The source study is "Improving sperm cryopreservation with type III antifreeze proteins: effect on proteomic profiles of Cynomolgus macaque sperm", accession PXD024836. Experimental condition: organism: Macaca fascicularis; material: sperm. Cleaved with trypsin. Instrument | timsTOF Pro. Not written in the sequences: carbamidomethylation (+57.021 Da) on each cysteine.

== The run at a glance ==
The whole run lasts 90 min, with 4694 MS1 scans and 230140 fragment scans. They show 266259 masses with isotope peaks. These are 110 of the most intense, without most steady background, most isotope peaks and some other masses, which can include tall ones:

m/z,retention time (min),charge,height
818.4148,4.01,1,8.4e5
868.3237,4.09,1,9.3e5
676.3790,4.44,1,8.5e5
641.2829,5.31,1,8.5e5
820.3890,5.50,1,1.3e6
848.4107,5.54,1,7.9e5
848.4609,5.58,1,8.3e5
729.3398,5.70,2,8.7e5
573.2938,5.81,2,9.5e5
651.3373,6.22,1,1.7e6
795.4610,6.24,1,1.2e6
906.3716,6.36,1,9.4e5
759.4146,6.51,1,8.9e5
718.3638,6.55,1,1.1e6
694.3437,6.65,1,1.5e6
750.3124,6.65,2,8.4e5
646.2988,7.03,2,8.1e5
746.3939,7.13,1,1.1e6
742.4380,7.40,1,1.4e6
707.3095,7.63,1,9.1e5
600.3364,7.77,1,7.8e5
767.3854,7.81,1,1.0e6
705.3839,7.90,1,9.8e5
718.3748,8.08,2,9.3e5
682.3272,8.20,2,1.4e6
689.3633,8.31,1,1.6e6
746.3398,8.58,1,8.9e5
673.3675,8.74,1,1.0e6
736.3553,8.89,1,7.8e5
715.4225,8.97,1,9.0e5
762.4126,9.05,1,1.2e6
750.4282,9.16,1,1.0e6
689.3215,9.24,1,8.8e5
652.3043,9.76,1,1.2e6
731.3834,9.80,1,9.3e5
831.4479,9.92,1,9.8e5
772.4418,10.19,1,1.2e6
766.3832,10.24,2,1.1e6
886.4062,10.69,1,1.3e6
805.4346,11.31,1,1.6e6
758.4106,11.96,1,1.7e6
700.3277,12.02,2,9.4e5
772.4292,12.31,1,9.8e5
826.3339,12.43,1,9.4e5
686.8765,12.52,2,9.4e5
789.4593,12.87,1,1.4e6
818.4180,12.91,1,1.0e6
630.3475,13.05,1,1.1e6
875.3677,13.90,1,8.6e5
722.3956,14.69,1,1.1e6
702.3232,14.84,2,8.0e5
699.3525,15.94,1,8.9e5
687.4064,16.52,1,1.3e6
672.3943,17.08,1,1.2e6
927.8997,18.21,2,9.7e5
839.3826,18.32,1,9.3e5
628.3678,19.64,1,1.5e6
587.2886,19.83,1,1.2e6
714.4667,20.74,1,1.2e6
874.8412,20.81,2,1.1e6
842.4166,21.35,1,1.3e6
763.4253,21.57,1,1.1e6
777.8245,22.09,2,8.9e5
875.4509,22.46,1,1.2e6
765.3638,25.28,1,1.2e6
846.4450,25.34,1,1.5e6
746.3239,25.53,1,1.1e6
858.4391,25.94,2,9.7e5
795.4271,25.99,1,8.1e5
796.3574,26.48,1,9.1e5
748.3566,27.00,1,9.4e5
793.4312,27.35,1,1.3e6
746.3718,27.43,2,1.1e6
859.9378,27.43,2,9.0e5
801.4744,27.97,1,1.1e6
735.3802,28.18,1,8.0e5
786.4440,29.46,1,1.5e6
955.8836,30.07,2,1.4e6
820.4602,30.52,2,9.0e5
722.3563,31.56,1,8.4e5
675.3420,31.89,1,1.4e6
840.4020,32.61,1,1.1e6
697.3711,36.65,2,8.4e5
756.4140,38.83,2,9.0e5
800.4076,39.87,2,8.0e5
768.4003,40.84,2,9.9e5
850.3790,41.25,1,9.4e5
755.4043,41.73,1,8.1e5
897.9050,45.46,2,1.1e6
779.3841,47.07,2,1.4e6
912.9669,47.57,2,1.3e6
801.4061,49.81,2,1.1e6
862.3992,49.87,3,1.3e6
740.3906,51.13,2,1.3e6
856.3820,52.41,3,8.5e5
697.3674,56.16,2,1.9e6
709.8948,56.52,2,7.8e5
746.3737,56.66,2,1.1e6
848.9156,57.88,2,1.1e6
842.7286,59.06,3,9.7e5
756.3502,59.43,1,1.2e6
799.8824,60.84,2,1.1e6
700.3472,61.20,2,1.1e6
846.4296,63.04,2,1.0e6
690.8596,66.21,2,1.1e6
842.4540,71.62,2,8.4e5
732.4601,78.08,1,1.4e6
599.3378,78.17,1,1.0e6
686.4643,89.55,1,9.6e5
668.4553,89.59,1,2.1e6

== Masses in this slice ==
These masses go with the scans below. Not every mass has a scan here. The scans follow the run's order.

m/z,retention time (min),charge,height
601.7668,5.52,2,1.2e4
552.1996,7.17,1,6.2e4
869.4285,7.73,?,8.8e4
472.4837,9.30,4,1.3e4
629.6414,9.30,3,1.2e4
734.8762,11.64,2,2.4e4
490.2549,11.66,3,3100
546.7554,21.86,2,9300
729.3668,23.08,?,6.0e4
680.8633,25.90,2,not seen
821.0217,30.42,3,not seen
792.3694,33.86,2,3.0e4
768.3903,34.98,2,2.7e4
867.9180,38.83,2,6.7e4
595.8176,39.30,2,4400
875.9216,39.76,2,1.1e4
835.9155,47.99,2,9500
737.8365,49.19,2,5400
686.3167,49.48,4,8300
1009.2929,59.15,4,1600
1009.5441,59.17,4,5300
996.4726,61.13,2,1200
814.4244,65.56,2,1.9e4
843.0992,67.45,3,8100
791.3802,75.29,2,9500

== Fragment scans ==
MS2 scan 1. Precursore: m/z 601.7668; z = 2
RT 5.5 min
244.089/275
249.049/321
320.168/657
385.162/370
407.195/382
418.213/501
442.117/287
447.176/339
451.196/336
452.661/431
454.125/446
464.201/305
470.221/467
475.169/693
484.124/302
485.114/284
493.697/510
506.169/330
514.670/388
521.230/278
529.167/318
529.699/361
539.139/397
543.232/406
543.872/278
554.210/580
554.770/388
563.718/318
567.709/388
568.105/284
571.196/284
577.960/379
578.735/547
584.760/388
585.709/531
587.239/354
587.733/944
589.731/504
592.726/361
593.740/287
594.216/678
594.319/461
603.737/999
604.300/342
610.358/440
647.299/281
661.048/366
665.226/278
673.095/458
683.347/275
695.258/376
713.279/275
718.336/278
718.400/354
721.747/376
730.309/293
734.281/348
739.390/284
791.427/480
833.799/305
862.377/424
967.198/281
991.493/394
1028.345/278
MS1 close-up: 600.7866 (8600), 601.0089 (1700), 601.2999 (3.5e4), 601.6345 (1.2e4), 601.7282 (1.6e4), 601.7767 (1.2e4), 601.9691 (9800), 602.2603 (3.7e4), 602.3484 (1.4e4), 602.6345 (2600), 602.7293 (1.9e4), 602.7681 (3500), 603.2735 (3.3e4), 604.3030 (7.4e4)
Interpreted peaks: no assignments
Candidate: unassigned

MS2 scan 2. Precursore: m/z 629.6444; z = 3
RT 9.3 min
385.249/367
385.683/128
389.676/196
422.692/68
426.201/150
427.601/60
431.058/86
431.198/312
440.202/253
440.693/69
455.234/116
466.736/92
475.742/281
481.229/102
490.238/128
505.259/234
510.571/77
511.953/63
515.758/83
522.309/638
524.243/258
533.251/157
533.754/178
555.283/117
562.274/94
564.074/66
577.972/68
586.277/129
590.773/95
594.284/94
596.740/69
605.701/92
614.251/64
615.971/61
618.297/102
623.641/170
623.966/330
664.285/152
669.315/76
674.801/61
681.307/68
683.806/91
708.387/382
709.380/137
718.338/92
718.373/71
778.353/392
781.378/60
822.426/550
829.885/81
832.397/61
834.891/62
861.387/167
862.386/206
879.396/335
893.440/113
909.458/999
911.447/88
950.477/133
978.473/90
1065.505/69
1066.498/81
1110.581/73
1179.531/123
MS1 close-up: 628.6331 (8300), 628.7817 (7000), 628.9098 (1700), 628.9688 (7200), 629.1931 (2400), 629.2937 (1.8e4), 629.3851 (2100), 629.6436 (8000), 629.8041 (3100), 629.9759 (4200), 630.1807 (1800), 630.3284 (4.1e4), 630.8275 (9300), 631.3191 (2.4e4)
Interpreted peaks:
* 385.249 = y3
* 522.309 = y4
* 708.387 = y5
* 822.426 = y6
* 909.458 = y7
* 455.234 = y7(2+)
* 555.283 = y9(2+)
* 505.259 = b5
* 562.274 = b6
* 778.353 = b8
* 389.676 = b8(2+)
* 879.396 = b9
* 440.202 = b9(2+)
* 978.473 = b10
* 1065.505 = b11
* 533.251 = b11(2+)
* 1179.531 = b12
* 829.885 = b15(2+)
* 861.387 = b9-18
* 862.386 = b9-17
* 431.198 = b9-18(2+)
* 481.229 = b10-17(2+)
* 524.243 = b11-18(2+)
* 674.801 = b13-17(2+)
* 623.641 = parent-18(3+)
* 623.966 = parent-17(3+)
* 594.284 = NWHR internal
* 533.754 = b11(2+) M+1
Candidate: GGRPHGTDTVSNWHRPL (prob. 0.99)

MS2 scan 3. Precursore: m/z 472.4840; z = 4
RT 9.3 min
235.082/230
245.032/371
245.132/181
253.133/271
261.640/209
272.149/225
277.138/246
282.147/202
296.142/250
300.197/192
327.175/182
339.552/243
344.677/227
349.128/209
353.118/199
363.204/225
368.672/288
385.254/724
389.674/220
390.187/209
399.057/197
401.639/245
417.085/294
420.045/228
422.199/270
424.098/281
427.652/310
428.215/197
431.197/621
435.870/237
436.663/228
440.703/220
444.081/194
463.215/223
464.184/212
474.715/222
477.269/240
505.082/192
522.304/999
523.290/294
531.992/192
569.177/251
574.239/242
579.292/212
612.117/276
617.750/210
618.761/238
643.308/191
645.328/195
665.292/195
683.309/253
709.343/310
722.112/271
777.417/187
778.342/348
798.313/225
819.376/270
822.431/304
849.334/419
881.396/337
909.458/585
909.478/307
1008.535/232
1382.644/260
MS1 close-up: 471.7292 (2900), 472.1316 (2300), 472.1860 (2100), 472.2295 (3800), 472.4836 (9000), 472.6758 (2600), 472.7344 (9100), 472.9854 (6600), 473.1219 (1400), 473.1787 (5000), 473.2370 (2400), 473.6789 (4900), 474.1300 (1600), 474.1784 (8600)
The same neutral mass as scan 2, at another charge and at about the same time. Recurring here: scan 2's b8, b8(2+), y3, y4, y6 and y7.
Interpreted peaks:
* 385.254 = y3
* 522.304 = y4
* 822.431 = y6
* 909.478 = y7
* 1008.535 = y8
* 253.133 = b5(2+)
* 778.342 = b8
* 389.674 = b8(2+)
* 683.309 = b13(2+)
* 645.328 = b7-18
* 431.197 = b9-18(2+)
Candidate: GGRPHGTDTVSNWHRPL (prob. 0.90)

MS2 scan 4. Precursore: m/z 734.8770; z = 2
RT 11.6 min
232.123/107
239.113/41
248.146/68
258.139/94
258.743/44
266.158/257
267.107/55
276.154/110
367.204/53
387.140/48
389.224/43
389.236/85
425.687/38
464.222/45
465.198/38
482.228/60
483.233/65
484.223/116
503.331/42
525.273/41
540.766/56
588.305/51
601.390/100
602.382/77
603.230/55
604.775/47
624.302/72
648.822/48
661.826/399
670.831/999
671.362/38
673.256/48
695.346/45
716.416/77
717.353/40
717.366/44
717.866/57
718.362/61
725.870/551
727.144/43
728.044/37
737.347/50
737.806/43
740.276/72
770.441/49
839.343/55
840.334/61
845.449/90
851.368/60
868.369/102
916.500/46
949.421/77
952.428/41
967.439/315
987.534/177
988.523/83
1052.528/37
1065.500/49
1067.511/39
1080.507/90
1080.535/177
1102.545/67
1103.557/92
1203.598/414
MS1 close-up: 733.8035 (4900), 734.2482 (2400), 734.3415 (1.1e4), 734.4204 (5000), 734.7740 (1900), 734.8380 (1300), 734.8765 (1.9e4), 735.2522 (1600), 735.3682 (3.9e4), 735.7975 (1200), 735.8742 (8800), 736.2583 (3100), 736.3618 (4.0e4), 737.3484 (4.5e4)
Interpreted peaks:
* 276.154 = y2
* 389.236 = y3
* 601.390 = y5
* 716.416 = y6
* 845.449 = y7
* 916.500 = y8
* 987.534 = y9
* 1102.545 = y10
* 1203.598 = y11
* 670.831 = y12(2+)
* 266.158 = b2
* 367.204 = b3
* 482.228 = b4
* 624.302 = b6
* 868.369 = b8
* 967.439 = b9
* 484.223 = b9(2+)
* 1080.535 = b10
* 540.766 = b10(2+)
* 661.826 = b12(2+)
* 258.139 = y2-18
* 248.146 = b2-18
* 464.222 = b4-18
* 465.198 = b4-17
* 425.687 = b8-18(2+)
* 949.421 = b9-18
* 588.305 = b11-18(2+)
* 1052.528 = a10
* 725.870 = parent-18(2+)
* 239.113 = HT internal
* 1103.557 = y10 M+1
Candidate: KHTDAAEDVLLEK (prob. 0.99)

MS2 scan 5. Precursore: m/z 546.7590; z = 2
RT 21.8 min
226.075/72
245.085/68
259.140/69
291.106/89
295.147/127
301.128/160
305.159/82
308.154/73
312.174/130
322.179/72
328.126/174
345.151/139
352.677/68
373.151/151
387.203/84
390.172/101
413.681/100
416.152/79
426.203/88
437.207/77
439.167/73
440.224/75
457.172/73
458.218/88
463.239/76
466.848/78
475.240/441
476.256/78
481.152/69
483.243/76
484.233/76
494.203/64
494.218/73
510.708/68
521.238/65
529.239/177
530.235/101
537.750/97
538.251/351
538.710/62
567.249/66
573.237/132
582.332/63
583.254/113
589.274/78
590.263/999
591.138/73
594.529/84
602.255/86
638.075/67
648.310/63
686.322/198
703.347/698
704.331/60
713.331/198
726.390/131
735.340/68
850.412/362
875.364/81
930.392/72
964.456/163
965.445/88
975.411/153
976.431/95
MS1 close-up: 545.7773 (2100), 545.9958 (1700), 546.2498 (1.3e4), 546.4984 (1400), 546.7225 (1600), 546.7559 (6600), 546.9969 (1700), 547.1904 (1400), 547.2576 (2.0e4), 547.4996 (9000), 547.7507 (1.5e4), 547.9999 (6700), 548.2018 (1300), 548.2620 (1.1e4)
Interpreted peaks:
* 312.174 = y2
* 475.240 = y3
* 590.263 = y4
* 703.347 = y5
* 850.412 = y6
* 964.456 = y7
* 390.172 = b3
* 295.147 = y2-17
* 573.237 = y4-17
* 686.322 = y5-17
* 373.151 = b3-17
* 537.750 = parent-18(2+)
* 538.251 = parent-17(2+)
* 301.128 = YH internal
* 416.152 = DYH internal
* 529.239 = LDYH internal
Candidate: QNFLDYHR (prob. 0.99)

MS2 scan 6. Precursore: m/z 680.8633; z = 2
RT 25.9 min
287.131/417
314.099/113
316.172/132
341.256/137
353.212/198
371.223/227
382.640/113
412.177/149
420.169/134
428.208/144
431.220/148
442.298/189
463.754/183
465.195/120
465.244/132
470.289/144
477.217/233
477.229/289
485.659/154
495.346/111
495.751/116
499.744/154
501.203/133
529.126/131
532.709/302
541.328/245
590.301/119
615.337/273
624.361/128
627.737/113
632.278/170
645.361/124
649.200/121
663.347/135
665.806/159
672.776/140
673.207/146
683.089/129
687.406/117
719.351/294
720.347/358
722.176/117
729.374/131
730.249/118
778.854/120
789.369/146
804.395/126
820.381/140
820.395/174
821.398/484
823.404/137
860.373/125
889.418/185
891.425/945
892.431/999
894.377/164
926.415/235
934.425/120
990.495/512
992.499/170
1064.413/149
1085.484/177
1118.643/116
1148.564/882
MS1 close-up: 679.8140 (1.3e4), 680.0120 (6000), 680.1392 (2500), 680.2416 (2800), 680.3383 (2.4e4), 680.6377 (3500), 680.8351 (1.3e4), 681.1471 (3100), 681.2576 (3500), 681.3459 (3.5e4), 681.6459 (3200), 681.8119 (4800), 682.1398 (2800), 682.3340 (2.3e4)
Interpreted peaks:
* 477.229 = y4
* 590.301 = y5
* 719.351 = y6
* 820.395 = y7
* 891.425 = y8
* 990.495 = y9
* 495.751 = y9(2+)
* 1148.564 = y11
* 371.223 = b4
* 470.289 = b5
* 541.328 = b6
* 353.212 = b4-18
* 624.361 = b7-18
* 442.298 = a5
* 892.431 = y8 M+1
Candidate: LVSAVATEISQDK (prob. 0.99)

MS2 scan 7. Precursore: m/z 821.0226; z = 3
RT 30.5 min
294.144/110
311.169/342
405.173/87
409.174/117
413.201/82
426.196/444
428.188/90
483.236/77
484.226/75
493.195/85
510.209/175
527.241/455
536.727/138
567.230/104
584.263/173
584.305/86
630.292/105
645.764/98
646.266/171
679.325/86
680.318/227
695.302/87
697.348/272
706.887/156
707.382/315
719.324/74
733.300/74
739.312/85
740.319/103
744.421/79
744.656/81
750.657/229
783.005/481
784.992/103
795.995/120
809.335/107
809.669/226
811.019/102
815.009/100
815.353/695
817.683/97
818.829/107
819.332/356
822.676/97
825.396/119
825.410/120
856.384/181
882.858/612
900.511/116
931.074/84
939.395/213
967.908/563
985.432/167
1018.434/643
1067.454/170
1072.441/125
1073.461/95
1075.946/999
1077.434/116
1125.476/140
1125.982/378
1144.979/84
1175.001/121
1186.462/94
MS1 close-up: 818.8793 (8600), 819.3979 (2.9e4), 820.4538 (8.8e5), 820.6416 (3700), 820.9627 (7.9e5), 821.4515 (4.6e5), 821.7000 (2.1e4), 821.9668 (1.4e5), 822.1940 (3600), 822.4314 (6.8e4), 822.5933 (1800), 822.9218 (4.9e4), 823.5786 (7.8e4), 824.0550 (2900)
Interpreted peaks:
* 719.324 = y6
* 856.384 = y7
* 536.727 = y9(2+)
* 645.764 = y11(2+)
* 695.302 = y12(2+)
* 818.829 = y14(2+)
* 882.858 = y15(2+)
* 939.395 = y16(2+)
* 967.908 = y17(2+)
* 1018.434 = y18(2+)
* 1075.946 = y19(2+)
* 1125.476 = y20(2+)
* 750.657 = y20(3+)
* 783.005 = y21(3+)
* 311.169 = b3
* 426.196 = b4
* 527.241 = b5
* 584.263 = b6
* 697.348 = b7
* 825.410 = b8
* 985.432 = b9
* 1186.462 = y10-17
* 294.144 = b3-17
* 409.174 = b4-17
* 510.209 = b5-17
* 567.230 = b6-17
* 679.325 = b7-18
* 680.318 = b7-17
* 815.009 = parent-18(3+)
* 815.353 = parent-17(3+)
* 413.201 = PVDT internal
Candidate: NPVDTGIQCSVSMSEHEANTER (prob. 0.99)

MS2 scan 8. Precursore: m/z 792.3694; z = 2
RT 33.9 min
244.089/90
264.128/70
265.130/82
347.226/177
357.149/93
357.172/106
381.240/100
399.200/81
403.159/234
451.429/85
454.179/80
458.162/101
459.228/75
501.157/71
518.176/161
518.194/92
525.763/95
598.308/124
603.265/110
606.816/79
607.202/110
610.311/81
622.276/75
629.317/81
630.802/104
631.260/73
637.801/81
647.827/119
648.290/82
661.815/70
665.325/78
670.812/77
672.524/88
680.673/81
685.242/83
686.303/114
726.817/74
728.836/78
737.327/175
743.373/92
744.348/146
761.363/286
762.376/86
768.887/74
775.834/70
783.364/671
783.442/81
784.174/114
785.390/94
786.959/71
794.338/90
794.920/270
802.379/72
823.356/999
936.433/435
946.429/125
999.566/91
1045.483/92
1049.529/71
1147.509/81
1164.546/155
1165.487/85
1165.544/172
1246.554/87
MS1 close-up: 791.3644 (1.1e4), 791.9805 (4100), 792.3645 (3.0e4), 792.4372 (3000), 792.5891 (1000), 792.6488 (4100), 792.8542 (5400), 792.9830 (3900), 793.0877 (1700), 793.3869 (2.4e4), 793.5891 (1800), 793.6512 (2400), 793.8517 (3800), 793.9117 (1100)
Interpreted peaks:
* 347.226 = y3
* 622.276 = y5
* 823.356 = y7
* 936.433 = y8
* 1049.529 = y9
* 1164.546 = y10
* 648.290 = b5
* 761.363 = b6
* 1147.509 = y10-17
* 637.801 = y11-18(2+)
* 403.159 = b3-17
* 518.194 = b4-17
* 631.260 = b5-17
* 743.373 = b6-18
* 744.348 = b6-17
* 264.128 = a2
* 783.364 = parent-18(2+)
* 244.089 = QD internal
* 357.172 = QDL internal
* 1165.544 = y10 M+1
Candidate: QYQDLLSNCDSLK (prob. 0.99)

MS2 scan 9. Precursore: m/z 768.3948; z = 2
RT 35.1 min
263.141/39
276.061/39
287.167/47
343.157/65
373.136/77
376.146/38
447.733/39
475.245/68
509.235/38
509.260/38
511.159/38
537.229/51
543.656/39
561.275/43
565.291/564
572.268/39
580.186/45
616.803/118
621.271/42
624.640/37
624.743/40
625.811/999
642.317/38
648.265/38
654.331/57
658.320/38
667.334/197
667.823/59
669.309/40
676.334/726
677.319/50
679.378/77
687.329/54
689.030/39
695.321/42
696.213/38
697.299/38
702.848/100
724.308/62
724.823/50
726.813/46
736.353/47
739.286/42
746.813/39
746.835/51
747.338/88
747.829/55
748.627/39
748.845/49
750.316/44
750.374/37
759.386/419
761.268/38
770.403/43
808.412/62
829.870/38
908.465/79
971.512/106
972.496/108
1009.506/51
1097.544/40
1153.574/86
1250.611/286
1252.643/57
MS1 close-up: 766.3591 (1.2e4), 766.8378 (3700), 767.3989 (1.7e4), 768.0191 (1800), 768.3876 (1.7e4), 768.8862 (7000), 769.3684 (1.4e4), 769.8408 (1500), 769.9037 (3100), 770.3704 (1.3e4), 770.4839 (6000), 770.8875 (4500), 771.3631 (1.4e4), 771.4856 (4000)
Interpreted peaks:
* 565.291 = y5
* 908.465 = y8
* 1009.506 = y9
* 1153.574 = y11
* 1250.611 = y12
* 625.811 = y12(2+)
* 676.334 = y13(2+)
* 616.803 = y12-18(2+)
* 667.334 = y13-18(2+)
* 667.823 = y13-17(2+)
* 702.848 = y14-18(2+)
* 509.260 = b6-18
* 759.386 = parent-18(2+)
* 343.157 = TPGS internal
Candidate: IATPGSTTEIPFSSK (prob. 0.90)

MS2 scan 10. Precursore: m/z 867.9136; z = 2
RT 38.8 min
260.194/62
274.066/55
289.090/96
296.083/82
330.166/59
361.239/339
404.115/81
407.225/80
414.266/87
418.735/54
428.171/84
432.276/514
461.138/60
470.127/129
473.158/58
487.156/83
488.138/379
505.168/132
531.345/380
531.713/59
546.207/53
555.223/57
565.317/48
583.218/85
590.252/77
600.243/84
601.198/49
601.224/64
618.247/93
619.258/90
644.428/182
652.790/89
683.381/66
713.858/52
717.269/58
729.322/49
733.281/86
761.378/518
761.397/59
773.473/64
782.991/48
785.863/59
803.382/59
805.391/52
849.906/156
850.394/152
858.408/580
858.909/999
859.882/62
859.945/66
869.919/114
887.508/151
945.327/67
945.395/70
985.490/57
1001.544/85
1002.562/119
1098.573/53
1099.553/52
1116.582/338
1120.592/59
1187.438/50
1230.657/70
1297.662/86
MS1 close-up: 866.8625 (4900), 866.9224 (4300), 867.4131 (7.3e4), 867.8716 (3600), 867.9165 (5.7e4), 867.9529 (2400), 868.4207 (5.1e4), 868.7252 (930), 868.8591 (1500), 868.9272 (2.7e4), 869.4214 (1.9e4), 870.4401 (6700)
Interpreted peaks:
* 260.194 = y2
* 361.239 = y3
* 432.276 = y4
* 531.345 = y5
* 644.428 = y6
* 773.473 = y7
* 887.508 = y8
* 1001.544 = y9
* 1116.582 = y10
* 803.382 = y14(2+)
* 414.266 = y4-18
* 1098.573 = y10-18
* 1099.553 = y10-17
* 488.138 = b4-18
* 601.224 = b5-18
* 945.327 = b8-17
* 1187.438 = b10-17
* 858.909 = parent-18(2+)
* 473.158 = DNNE internal
Candidate: ECDTLDNNEIVATIK (prob. 0.90)

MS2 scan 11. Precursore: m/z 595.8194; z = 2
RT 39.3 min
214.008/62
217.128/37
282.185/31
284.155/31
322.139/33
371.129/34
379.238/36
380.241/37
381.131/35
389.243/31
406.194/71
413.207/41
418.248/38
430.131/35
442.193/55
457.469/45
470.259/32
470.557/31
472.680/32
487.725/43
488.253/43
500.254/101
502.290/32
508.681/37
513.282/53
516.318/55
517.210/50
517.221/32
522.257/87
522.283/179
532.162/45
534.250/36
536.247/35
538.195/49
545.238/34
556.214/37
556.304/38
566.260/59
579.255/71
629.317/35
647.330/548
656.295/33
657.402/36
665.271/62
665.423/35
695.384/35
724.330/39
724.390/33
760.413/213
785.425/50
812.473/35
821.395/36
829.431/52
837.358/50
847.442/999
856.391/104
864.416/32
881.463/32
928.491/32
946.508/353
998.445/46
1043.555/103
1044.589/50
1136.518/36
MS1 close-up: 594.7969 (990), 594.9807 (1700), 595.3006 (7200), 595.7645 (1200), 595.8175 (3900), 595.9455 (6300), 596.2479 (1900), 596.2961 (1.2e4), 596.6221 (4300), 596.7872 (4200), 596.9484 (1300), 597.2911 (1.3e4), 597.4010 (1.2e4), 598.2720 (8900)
Interpreted peaks:
* 406.194 = y4
* 534.250 = y5
* 647.330 = y6
* 760.413 = y7
* 847.442 = y8
* 946.508 = y9
* 1043.555 = y10
* 522.283 = y10(2+)
* 657.402 = b6
* 517.221 = y5-17
* 629.317 = y6-18
* 829.431 = y8-18
* 928.491 = y9-18
* 513.282 = y10-18(2+)
* 413.207 = b4-18
* 217.128 = a2
* 470.259 = ILQN[Deamidated] internal
Candidate: FPVSILQN[Deamidated]GSK (prob. 0.95)

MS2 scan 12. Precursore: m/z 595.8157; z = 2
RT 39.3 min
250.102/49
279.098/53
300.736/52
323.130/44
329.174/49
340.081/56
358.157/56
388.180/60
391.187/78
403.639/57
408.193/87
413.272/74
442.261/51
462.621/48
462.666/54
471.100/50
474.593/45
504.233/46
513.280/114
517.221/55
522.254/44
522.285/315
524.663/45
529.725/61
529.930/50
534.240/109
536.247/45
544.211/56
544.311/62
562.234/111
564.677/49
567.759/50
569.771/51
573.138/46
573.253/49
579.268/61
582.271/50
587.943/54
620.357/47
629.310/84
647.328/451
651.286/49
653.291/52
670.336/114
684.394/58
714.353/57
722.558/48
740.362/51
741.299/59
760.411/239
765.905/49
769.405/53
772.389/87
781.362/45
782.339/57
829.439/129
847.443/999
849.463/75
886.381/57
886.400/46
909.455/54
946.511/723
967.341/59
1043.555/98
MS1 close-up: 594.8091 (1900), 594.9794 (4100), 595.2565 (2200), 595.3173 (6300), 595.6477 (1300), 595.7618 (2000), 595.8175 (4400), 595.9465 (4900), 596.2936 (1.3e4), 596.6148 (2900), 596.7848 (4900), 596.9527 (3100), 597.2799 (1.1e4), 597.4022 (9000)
Same precursor as scan 11 and at about the same time. Recurring here: that scan's y6, y7, y8, y9, y10 and y10(2+).
Interpreted peaks:
* 647.328 = y6
* 760.411 = y7
* 847.443 = y8
* 946.511 = y9
* 1043.555 = y10
* 522.285 = y10(2+)
* 544.311 = b5
* 388.180 = y4-18
* 517.221 = y5-17
* 829.439 = y8-18
* 513.280 = y10-18(2+)
* 413.272 = VSIL internal
* 442.261 = SILQ internal
Candidate: FPVSILQN[Deamidated]GSK (prob. 0.85); else FPVSILQ[Deamidated]NGSK (prob. 0.10)

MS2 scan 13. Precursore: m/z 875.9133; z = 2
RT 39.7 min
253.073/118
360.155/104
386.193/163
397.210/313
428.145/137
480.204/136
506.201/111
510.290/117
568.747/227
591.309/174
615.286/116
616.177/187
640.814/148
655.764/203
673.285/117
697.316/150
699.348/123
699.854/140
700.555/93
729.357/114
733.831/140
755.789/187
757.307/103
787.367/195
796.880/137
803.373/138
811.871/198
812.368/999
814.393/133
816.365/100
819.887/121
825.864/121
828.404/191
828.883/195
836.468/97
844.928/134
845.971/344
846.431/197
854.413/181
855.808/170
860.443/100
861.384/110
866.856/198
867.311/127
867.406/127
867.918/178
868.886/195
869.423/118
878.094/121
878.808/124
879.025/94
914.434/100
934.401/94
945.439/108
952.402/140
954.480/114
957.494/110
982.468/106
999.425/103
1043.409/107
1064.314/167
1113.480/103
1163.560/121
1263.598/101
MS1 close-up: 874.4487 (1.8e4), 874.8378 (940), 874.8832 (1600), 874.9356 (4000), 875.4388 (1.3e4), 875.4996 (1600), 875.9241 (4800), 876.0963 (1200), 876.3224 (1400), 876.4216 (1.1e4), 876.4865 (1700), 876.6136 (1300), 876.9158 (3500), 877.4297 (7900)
Interpreted peaks:
* 397.210 = y3
* 510.290 = y4
* 811.871 = y13(2+)
* 803.373 = y13-17(2+)
* 867.406 = parent-17(2+)
Candidate: KPPVWEEDMELYSK (prob. 0.60)

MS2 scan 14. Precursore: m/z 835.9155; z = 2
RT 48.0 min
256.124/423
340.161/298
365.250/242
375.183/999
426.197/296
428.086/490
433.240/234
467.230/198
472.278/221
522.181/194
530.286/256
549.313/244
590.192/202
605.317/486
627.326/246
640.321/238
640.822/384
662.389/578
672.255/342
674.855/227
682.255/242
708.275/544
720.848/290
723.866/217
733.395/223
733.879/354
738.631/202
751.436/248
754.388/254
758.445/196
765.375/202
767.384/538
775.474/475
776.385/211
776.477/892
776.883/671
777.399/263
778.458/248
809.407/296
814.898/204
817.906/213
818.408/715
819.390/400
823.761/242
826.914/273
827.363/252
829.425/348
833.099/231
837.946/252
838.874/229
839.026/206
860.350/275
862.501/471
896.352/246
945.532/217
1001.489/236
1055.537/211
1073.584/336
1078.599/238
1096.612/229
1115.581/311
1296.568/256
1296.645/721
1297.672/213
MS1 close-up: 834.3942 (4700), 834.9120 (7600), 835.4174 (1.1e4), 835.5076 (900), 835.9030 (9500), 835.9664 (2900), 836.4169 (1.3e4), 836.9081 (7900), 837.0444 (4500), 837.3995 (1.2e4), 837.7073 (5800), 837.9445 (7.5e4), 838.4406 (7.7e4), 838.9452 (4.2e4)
Interpreted peaks:
* 375.183 = y4
* 708.275 = y7
* 896.352 = y9
* 549.313 = b5
* 662.389 = b6
* 775.474 = b7
* 862.501 = b8
* 605.317 = b11(2+)
* 1296.645 = b12
* 776.385 = b15(2+)
* 758.445 = b7-17
* 945.532 = b9-18
* 640.321 = b12-17(2+)
* 723.866 = b14-18(2+)
* 767.384 = b15-18(2+)
* 826.914 = parent-18(2+)
* 256.124 = SPA internal
Candidate: AQVIHLLSTMDSPAST (prob. 0.99)

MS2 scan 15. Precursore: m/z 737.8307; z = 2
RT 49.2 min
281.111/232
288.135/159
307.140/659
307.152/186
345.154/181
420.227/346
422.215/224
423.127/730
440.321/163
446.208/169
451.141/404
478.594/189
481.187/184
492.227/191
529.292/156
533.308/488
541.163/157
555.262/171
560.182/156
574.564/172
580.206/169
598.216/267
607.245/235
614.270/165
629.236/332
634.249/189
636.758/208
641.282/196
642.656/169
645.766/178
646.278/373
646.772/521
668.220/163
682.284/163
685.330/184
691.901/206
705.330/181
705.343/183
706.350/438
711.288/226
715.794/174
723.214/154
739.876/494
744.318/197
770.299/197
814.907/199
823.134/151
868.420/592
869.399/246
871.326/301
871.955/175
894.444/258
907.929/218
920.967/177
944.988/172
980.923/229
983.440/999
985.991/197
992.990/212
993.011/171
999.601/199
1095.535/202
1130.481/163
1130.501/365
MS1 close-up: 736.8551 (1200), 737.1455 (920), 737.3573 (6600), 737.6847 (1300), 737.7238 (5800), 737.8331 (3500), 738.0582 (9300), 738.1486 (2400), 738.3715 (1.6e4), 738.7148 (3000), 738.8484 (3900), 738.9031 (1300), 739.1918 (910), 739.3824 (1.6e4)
Interpreted peaks:
* 307.140 = y2
* 420.227 = y3
* 533.308 = y4
* 705.343 = y6
* 868.420 = y7
* 983.440 = y8
* 1130.501 = y9
* 645.766 = y10(2+)
* 345.154 = b3
* 492.227 = b4
* 607.245 = b5
* 770.299 = b6
* 636.758 = y10-18(2+)
* 423.127 = CFD internal
* 451.141 = DYGD internal
Candidate: LACFDYGDIICK (prob. 0.99)

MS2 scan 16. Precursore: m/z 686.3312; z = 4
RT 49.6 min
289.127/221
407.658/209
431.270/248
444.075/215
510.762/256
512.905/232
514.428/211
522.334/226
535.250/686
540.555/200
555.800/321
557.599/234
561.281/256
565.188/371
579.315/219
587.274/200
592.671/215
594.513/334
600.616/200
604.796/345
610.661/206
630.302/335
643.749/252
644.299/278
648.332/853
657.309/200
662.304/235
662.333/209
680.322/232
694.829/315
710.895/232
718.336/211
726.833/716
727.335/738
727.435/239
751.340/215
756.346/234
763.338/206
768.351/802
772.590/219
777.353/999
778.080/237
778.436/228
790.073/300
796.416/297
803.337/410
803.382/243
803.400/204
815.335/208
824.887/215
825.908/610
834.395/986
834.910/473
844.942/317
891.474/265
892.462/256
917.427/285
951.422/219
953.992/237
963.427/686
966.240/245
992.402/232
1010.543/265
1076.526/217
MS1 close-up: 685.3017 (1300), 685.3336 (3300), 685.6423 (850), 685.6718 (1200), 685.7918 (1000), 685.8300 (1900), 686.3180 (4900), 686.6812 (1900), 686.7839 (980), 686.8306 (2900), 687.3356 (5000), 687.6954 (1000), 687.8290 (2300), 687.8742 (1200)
Interpreted peaks:
* 535.250 = y4
* 648.332 = y5
* 834.395 = y7
* 963.427 = y8
* 1076.526 = y9
* 891.474 = b8
* 510.762 = b9(2+)
* 561.281 = b10(2+)
* 604.796 = b11(2+)
* 662.304 = b12(2+)
* 726.833 = b13(2+)
* 777.353 = b14(2+)
* 917.427 = y16-18(2+)
* 718.336 = b13-17(2+)
* 768.351 = b14-18(2+)
* 824.887 = b15-18(2+)
* 727.335 = b13(2+) M+1
Candidate: KPFPINHGETSDETLLEDAIEVCK (prob. 0.99)

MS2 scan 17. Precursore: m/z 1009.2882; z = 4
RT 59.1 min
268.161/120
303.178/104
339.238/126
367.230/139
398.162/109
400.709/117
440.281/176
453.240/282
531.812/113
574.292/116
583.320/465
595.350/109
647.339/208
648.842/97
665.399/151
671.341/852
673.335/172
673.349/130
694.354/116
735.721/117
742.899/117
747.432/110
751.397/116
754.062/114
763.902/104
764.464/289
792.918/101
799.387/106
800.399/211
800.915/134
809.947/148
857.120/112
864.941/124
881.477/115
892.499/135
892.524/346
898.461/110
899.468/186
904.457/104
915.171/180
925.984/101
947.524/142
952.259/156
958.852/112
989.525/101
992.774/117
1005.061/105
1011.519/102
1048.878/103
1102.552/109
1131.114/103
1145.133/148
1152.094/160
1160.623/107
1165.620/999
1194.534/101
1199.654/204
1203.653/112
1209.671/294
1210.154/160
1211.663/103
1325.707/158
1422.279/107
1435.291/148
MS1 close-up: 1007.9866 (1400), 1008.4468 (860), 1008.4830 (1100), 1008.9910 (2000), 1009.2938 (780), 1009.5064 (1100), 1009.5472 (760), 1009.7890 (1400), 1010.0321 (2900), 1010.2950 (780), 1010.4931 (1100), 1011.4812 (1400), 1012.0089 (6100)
Interpreted peaks:
* 303.178 = y2
* 574.292 = y5
* 671.341 = y6
* 898.461 = y8
* 1165.620 = y11
* 583.320 = y11(2+)
* 647.339 = y12(2+)
* 440.281 = b4
* 665.399 = b7
* 764.464 = b8
* 892.524 = b9
* 1145.133 = b23(2+)
* 1435.291 = b29(2+)
* 800.915 = y16-17(2+)
* 864.941 = y17-17(2+)
* 747.432 = b8-17
* 1005.061 = parent-17(4+)
* 367.230 = PGLV internal
Candidate: VLVQPGAVQPGLVQPGVDQHGLVQPGAVQPGLVQPGVDQR (prob. 0.90)

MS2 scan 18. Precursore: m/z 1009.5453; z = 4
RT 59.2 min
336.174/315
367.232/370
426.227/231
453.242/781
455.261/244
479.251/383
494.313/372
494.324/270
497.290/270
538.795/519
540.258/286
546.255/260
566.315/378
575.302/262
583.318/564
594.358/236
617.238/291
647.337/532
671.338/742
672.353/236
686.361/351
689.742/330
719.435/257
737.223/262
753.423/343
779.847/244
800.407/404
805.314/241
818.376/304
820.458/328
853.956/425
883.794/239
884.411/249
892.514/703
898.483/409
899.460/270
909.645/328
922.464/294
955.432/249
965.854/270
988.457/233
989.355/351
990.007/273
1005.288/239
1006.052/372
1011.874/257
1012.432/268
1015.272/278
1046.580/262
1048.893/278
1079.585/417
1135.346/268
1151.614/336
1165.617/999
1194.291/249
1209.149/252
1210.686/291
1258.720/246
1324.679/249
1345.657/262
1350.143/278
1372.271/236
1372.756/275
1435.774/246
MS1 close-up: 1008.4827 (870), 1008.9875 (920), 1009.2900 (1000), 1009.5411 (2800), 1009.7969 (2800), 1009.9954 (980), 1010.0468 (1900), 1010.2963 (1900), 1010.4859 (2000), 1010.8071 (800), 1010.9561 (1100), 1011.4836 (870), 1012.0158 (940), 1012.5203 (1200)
Interpreted peaks:
* 671.338 = y6
* 336.174 = y6(2+)
* 898.483 = y8
* 1165.617 = y11
* 583.318 = y11(2+)
* 647.337 = y12(2+)
* 1324.679 = y26(2+)
* 594.358 = b6
* 892.514 = b9
* 1046.580 = b11
* 1258.720 = b13
* 1209.149 = b24(2+)
* 367.232 = PGLV internal
* 453.242 = PGAVQ internal
Candidate: VLVQPGAVQPGLVQPGVDQHGLVQPGAVQPGLVQPGVDQR isolated at M+1 (prob. 0.60)

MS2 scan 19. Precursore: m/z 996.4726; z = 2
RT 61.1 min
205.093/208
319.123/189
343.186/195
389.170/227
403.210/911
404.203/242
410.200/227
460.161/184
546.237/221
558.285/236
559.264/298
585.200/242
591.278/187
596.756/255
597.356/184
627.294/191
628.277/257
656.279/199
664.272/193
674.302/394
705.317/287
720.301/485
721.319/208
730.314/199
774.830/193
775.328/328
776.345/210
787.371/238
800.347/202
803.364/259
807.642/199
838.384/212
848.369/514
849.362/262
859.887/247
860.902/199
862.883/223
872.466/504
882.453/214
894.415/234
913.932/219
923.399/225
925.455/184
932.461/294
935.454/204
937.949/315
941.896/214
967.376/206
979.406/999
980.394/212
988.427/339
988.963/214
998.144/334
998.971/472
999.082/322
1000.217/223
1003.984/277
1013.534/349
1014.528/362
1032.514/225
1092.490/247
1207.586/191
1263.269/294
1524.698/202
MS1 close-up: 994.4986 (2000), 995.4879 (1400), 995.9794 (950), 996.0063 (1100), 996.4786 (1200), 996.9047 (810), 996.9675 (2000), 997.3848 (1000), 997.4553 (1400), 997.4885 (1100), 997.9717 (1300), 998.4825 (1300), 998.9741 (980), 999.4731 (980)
Interpreted peaks:
* 403.210 = y3
* 591.278 = y5
* 720.301 = y6
* 848.369 = y7
* 979.406 = y8
* 1092.490 = y9
* 559.264 = b5
* 674.302 = b6
* 787.371 = b7
* 1013.534 = b9
* 656.279 = b6-18
* 882.453 = b8-18
* 460.161 = TDQD internal
Candidate: LTTDQDLLLMQEGMPMR (prob. 0.99)

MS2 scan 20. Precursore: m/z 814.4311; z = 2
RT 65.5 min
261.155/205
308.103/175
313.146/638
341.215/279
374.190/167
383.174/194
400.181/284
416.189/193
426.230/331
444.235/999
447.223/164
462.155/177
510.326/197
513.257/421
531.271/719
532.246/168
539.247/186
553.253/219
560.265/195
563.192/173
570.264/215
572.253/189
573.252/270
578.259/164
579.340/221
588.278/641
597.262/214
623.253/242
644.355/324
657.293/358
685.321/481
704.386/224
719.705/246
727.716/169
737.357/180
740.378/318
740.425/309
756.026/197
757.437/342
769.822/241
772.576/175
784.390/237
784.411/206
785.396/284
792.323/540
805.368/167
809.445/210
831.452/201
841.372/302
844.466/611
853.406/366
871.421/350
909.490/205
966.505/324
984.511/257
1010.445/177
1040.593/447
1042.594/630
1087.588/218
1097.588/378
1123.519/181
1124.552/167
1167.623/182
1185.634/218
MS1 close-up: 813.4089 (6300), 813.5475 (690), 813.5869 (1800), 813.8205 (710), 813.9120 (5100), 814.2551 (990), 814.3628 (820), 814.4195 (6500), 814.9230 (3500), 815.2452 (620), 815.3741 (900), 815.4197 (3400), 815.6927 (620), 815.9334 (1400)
Interpreted peaks:
* 444.235 = y4
* 531.271 = y5
* 644.355 = y6
* 757.437 = y7
* 844.466 = y8
* 1040.593 = y10
* 588.278 = b5
* 685.321 = b6
* 784.390 = b7
* 871.421 = b8
* 984.511 = b9
* 1097.588 = b10
* 426.230 = y4-18
* 513.257 = y5-18
* 740.425 = y7-17
* 570.264 = b5-18
* 853.406 = b8-18
* 966.505 = b9-18
* 313.146 = SQP internal
* 400.181 = SPNT internal
* 510.326 = PVSIL internal
Candidate: VLCSQPVSILSPNTL (prob. 0.90)

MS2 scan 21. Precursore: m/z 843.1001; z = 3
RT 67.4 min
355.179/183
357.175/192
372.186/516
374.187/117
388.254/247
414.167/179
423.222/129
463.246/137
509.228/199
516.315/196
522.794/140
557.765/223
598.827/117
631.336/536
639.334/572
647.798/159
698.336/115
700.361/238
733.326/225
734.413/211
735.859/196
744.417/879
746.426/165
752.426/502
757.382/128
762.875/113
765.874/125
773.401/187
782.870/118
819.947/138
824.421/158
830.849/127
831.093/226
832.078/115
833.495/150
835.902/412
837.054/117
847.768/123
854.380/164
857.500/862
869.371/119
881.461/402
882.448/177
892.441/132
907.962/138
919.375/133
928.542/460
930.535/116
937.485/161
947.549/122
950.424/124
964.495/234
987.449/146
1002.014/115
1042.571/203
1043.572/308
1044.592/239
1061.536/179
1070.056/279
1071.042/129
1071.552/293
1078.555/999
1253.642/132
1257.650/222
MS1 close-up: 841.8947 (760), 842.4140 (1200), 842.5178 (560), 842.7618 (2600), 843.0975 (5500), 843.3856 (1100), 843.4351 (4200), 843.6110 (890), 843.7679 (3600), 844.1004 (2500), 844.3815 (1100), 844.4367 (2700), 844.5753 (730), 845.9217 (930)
Interpreted peaks:
* 388.254 = y3
* 516.315 = y4
* 631.336 = y5
* 744.417 = y6
* 857.500 = y7
* 928.542 = y8
* 1042.571 = y9
* 773.401 = y13(2+)
* 1078.555 = y19(2+)
* 372.186 = b4
* 639.334 = b7
* 752.426 = b8
* 881.461 = b9
* 1257.650 = b12
* 1253.642 = y11-17
* 1070.056 = y19-17(2+)
* 509.228 = b6-17
* 734.413 = b8-18
* 964.495 = b10-18
* 357.175 = LDQ internal
* 414.167 = NNNA internal
Candidate: AATQPGLLETFQNNNALLDQIQK (prob. 0.99)

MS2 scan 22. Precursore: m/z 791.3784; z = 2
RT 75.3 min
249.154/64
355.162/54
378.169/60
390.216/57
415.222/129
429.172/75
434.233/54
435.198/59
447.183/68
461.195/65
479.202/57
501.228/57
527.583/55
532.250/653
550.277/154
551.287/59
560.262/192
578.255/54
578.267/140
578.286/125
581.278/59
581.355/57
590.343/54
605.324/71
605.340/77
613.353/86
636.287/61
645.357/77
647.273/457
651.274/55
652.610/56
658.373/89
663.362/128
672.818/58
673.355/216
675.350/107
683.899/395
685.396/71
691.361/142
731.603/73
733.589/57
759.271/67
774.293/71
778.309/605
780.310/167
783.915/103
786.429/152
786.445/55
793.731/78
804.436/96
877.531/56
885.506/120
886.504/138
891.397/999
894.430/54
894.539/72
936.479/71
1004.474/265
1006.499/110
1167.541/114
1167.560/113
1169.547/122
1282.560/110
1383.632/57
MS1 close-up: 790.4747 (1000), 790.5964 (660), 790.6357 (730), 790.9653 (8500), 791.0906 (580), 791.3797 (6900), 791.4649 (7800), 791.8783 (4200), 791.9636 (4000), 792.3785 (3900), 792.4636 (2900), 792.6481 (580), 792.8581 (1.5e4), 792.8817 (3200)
Interpreted peaks:
* 435.198 = y3
* 532.250 = y4
* 647.273 = y5
* 778.309 = y6
* 891.397 = y7
* 1004.474 = y8
* 1167.560 = y9
* 1282.560 = y10
* 415.222 = b4
* 578.286 = b5
* 691.361 = b6
* 804.436 = b7
* 560.262 = b5-18
* 673.355 = b6-18
* 786.445 = b7-18
* 663.362 = a6
Candidate: SIVDYILMDPMER (prob. 0.99)

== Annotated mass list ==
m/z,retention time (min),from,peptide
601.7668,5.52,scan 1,unknown
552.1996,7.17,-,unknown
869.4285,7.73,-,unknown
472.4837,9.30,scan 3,GGRPHGTDTVSNWHRPL
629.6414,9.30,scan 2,GGRPHGTDTVSNWHRPL
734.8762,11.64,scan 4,KHTDAAEDVLLEK
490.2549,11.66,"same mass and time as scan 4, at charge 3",KHTDAAEDVLLEK
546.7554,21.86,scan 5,QNFLDYHR
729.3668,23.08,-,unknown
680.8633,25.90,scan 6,LVSAVATEISQDK
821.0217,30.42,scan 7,NPVDTGIQCSVSMSEHEANTER
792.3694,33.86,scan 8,QYQDLLSNCDSLK
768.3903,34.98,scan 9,IATPGSTTEIPFSSK
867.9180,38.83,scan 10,ECDTLDNNEIVATIK
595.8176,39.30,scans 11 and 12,FPVSILQN[Deamidated]GSK
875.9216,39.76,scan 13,KPPVWEEDMELYSK (uncertain)
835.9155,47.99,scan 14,AQVIHLLSTMDSPAST
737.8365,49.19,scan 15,LACFDYGDIICK
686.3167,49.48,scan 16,KPFPINHGETSDETLLEDAIEVCK
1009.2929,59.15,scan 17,VLVQPGAVQPGLVQPGVDQHGLVQPGAVQPGLVQPGVDQR
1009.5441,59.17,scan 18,VLVQPGAVQPGLVQPGVDQHGLVQPGAVQPGLVQPGVDQR isolated at M+1 (uncertain)
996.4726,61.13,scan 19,LTTDQDLLLMQEGMPMR
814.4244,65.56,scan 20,VLCSQPVSILSPNTL
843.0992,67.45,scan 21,AATQPGLLETFQNNNALLDQIQK
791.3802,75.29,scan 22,SIVDYILMDPMER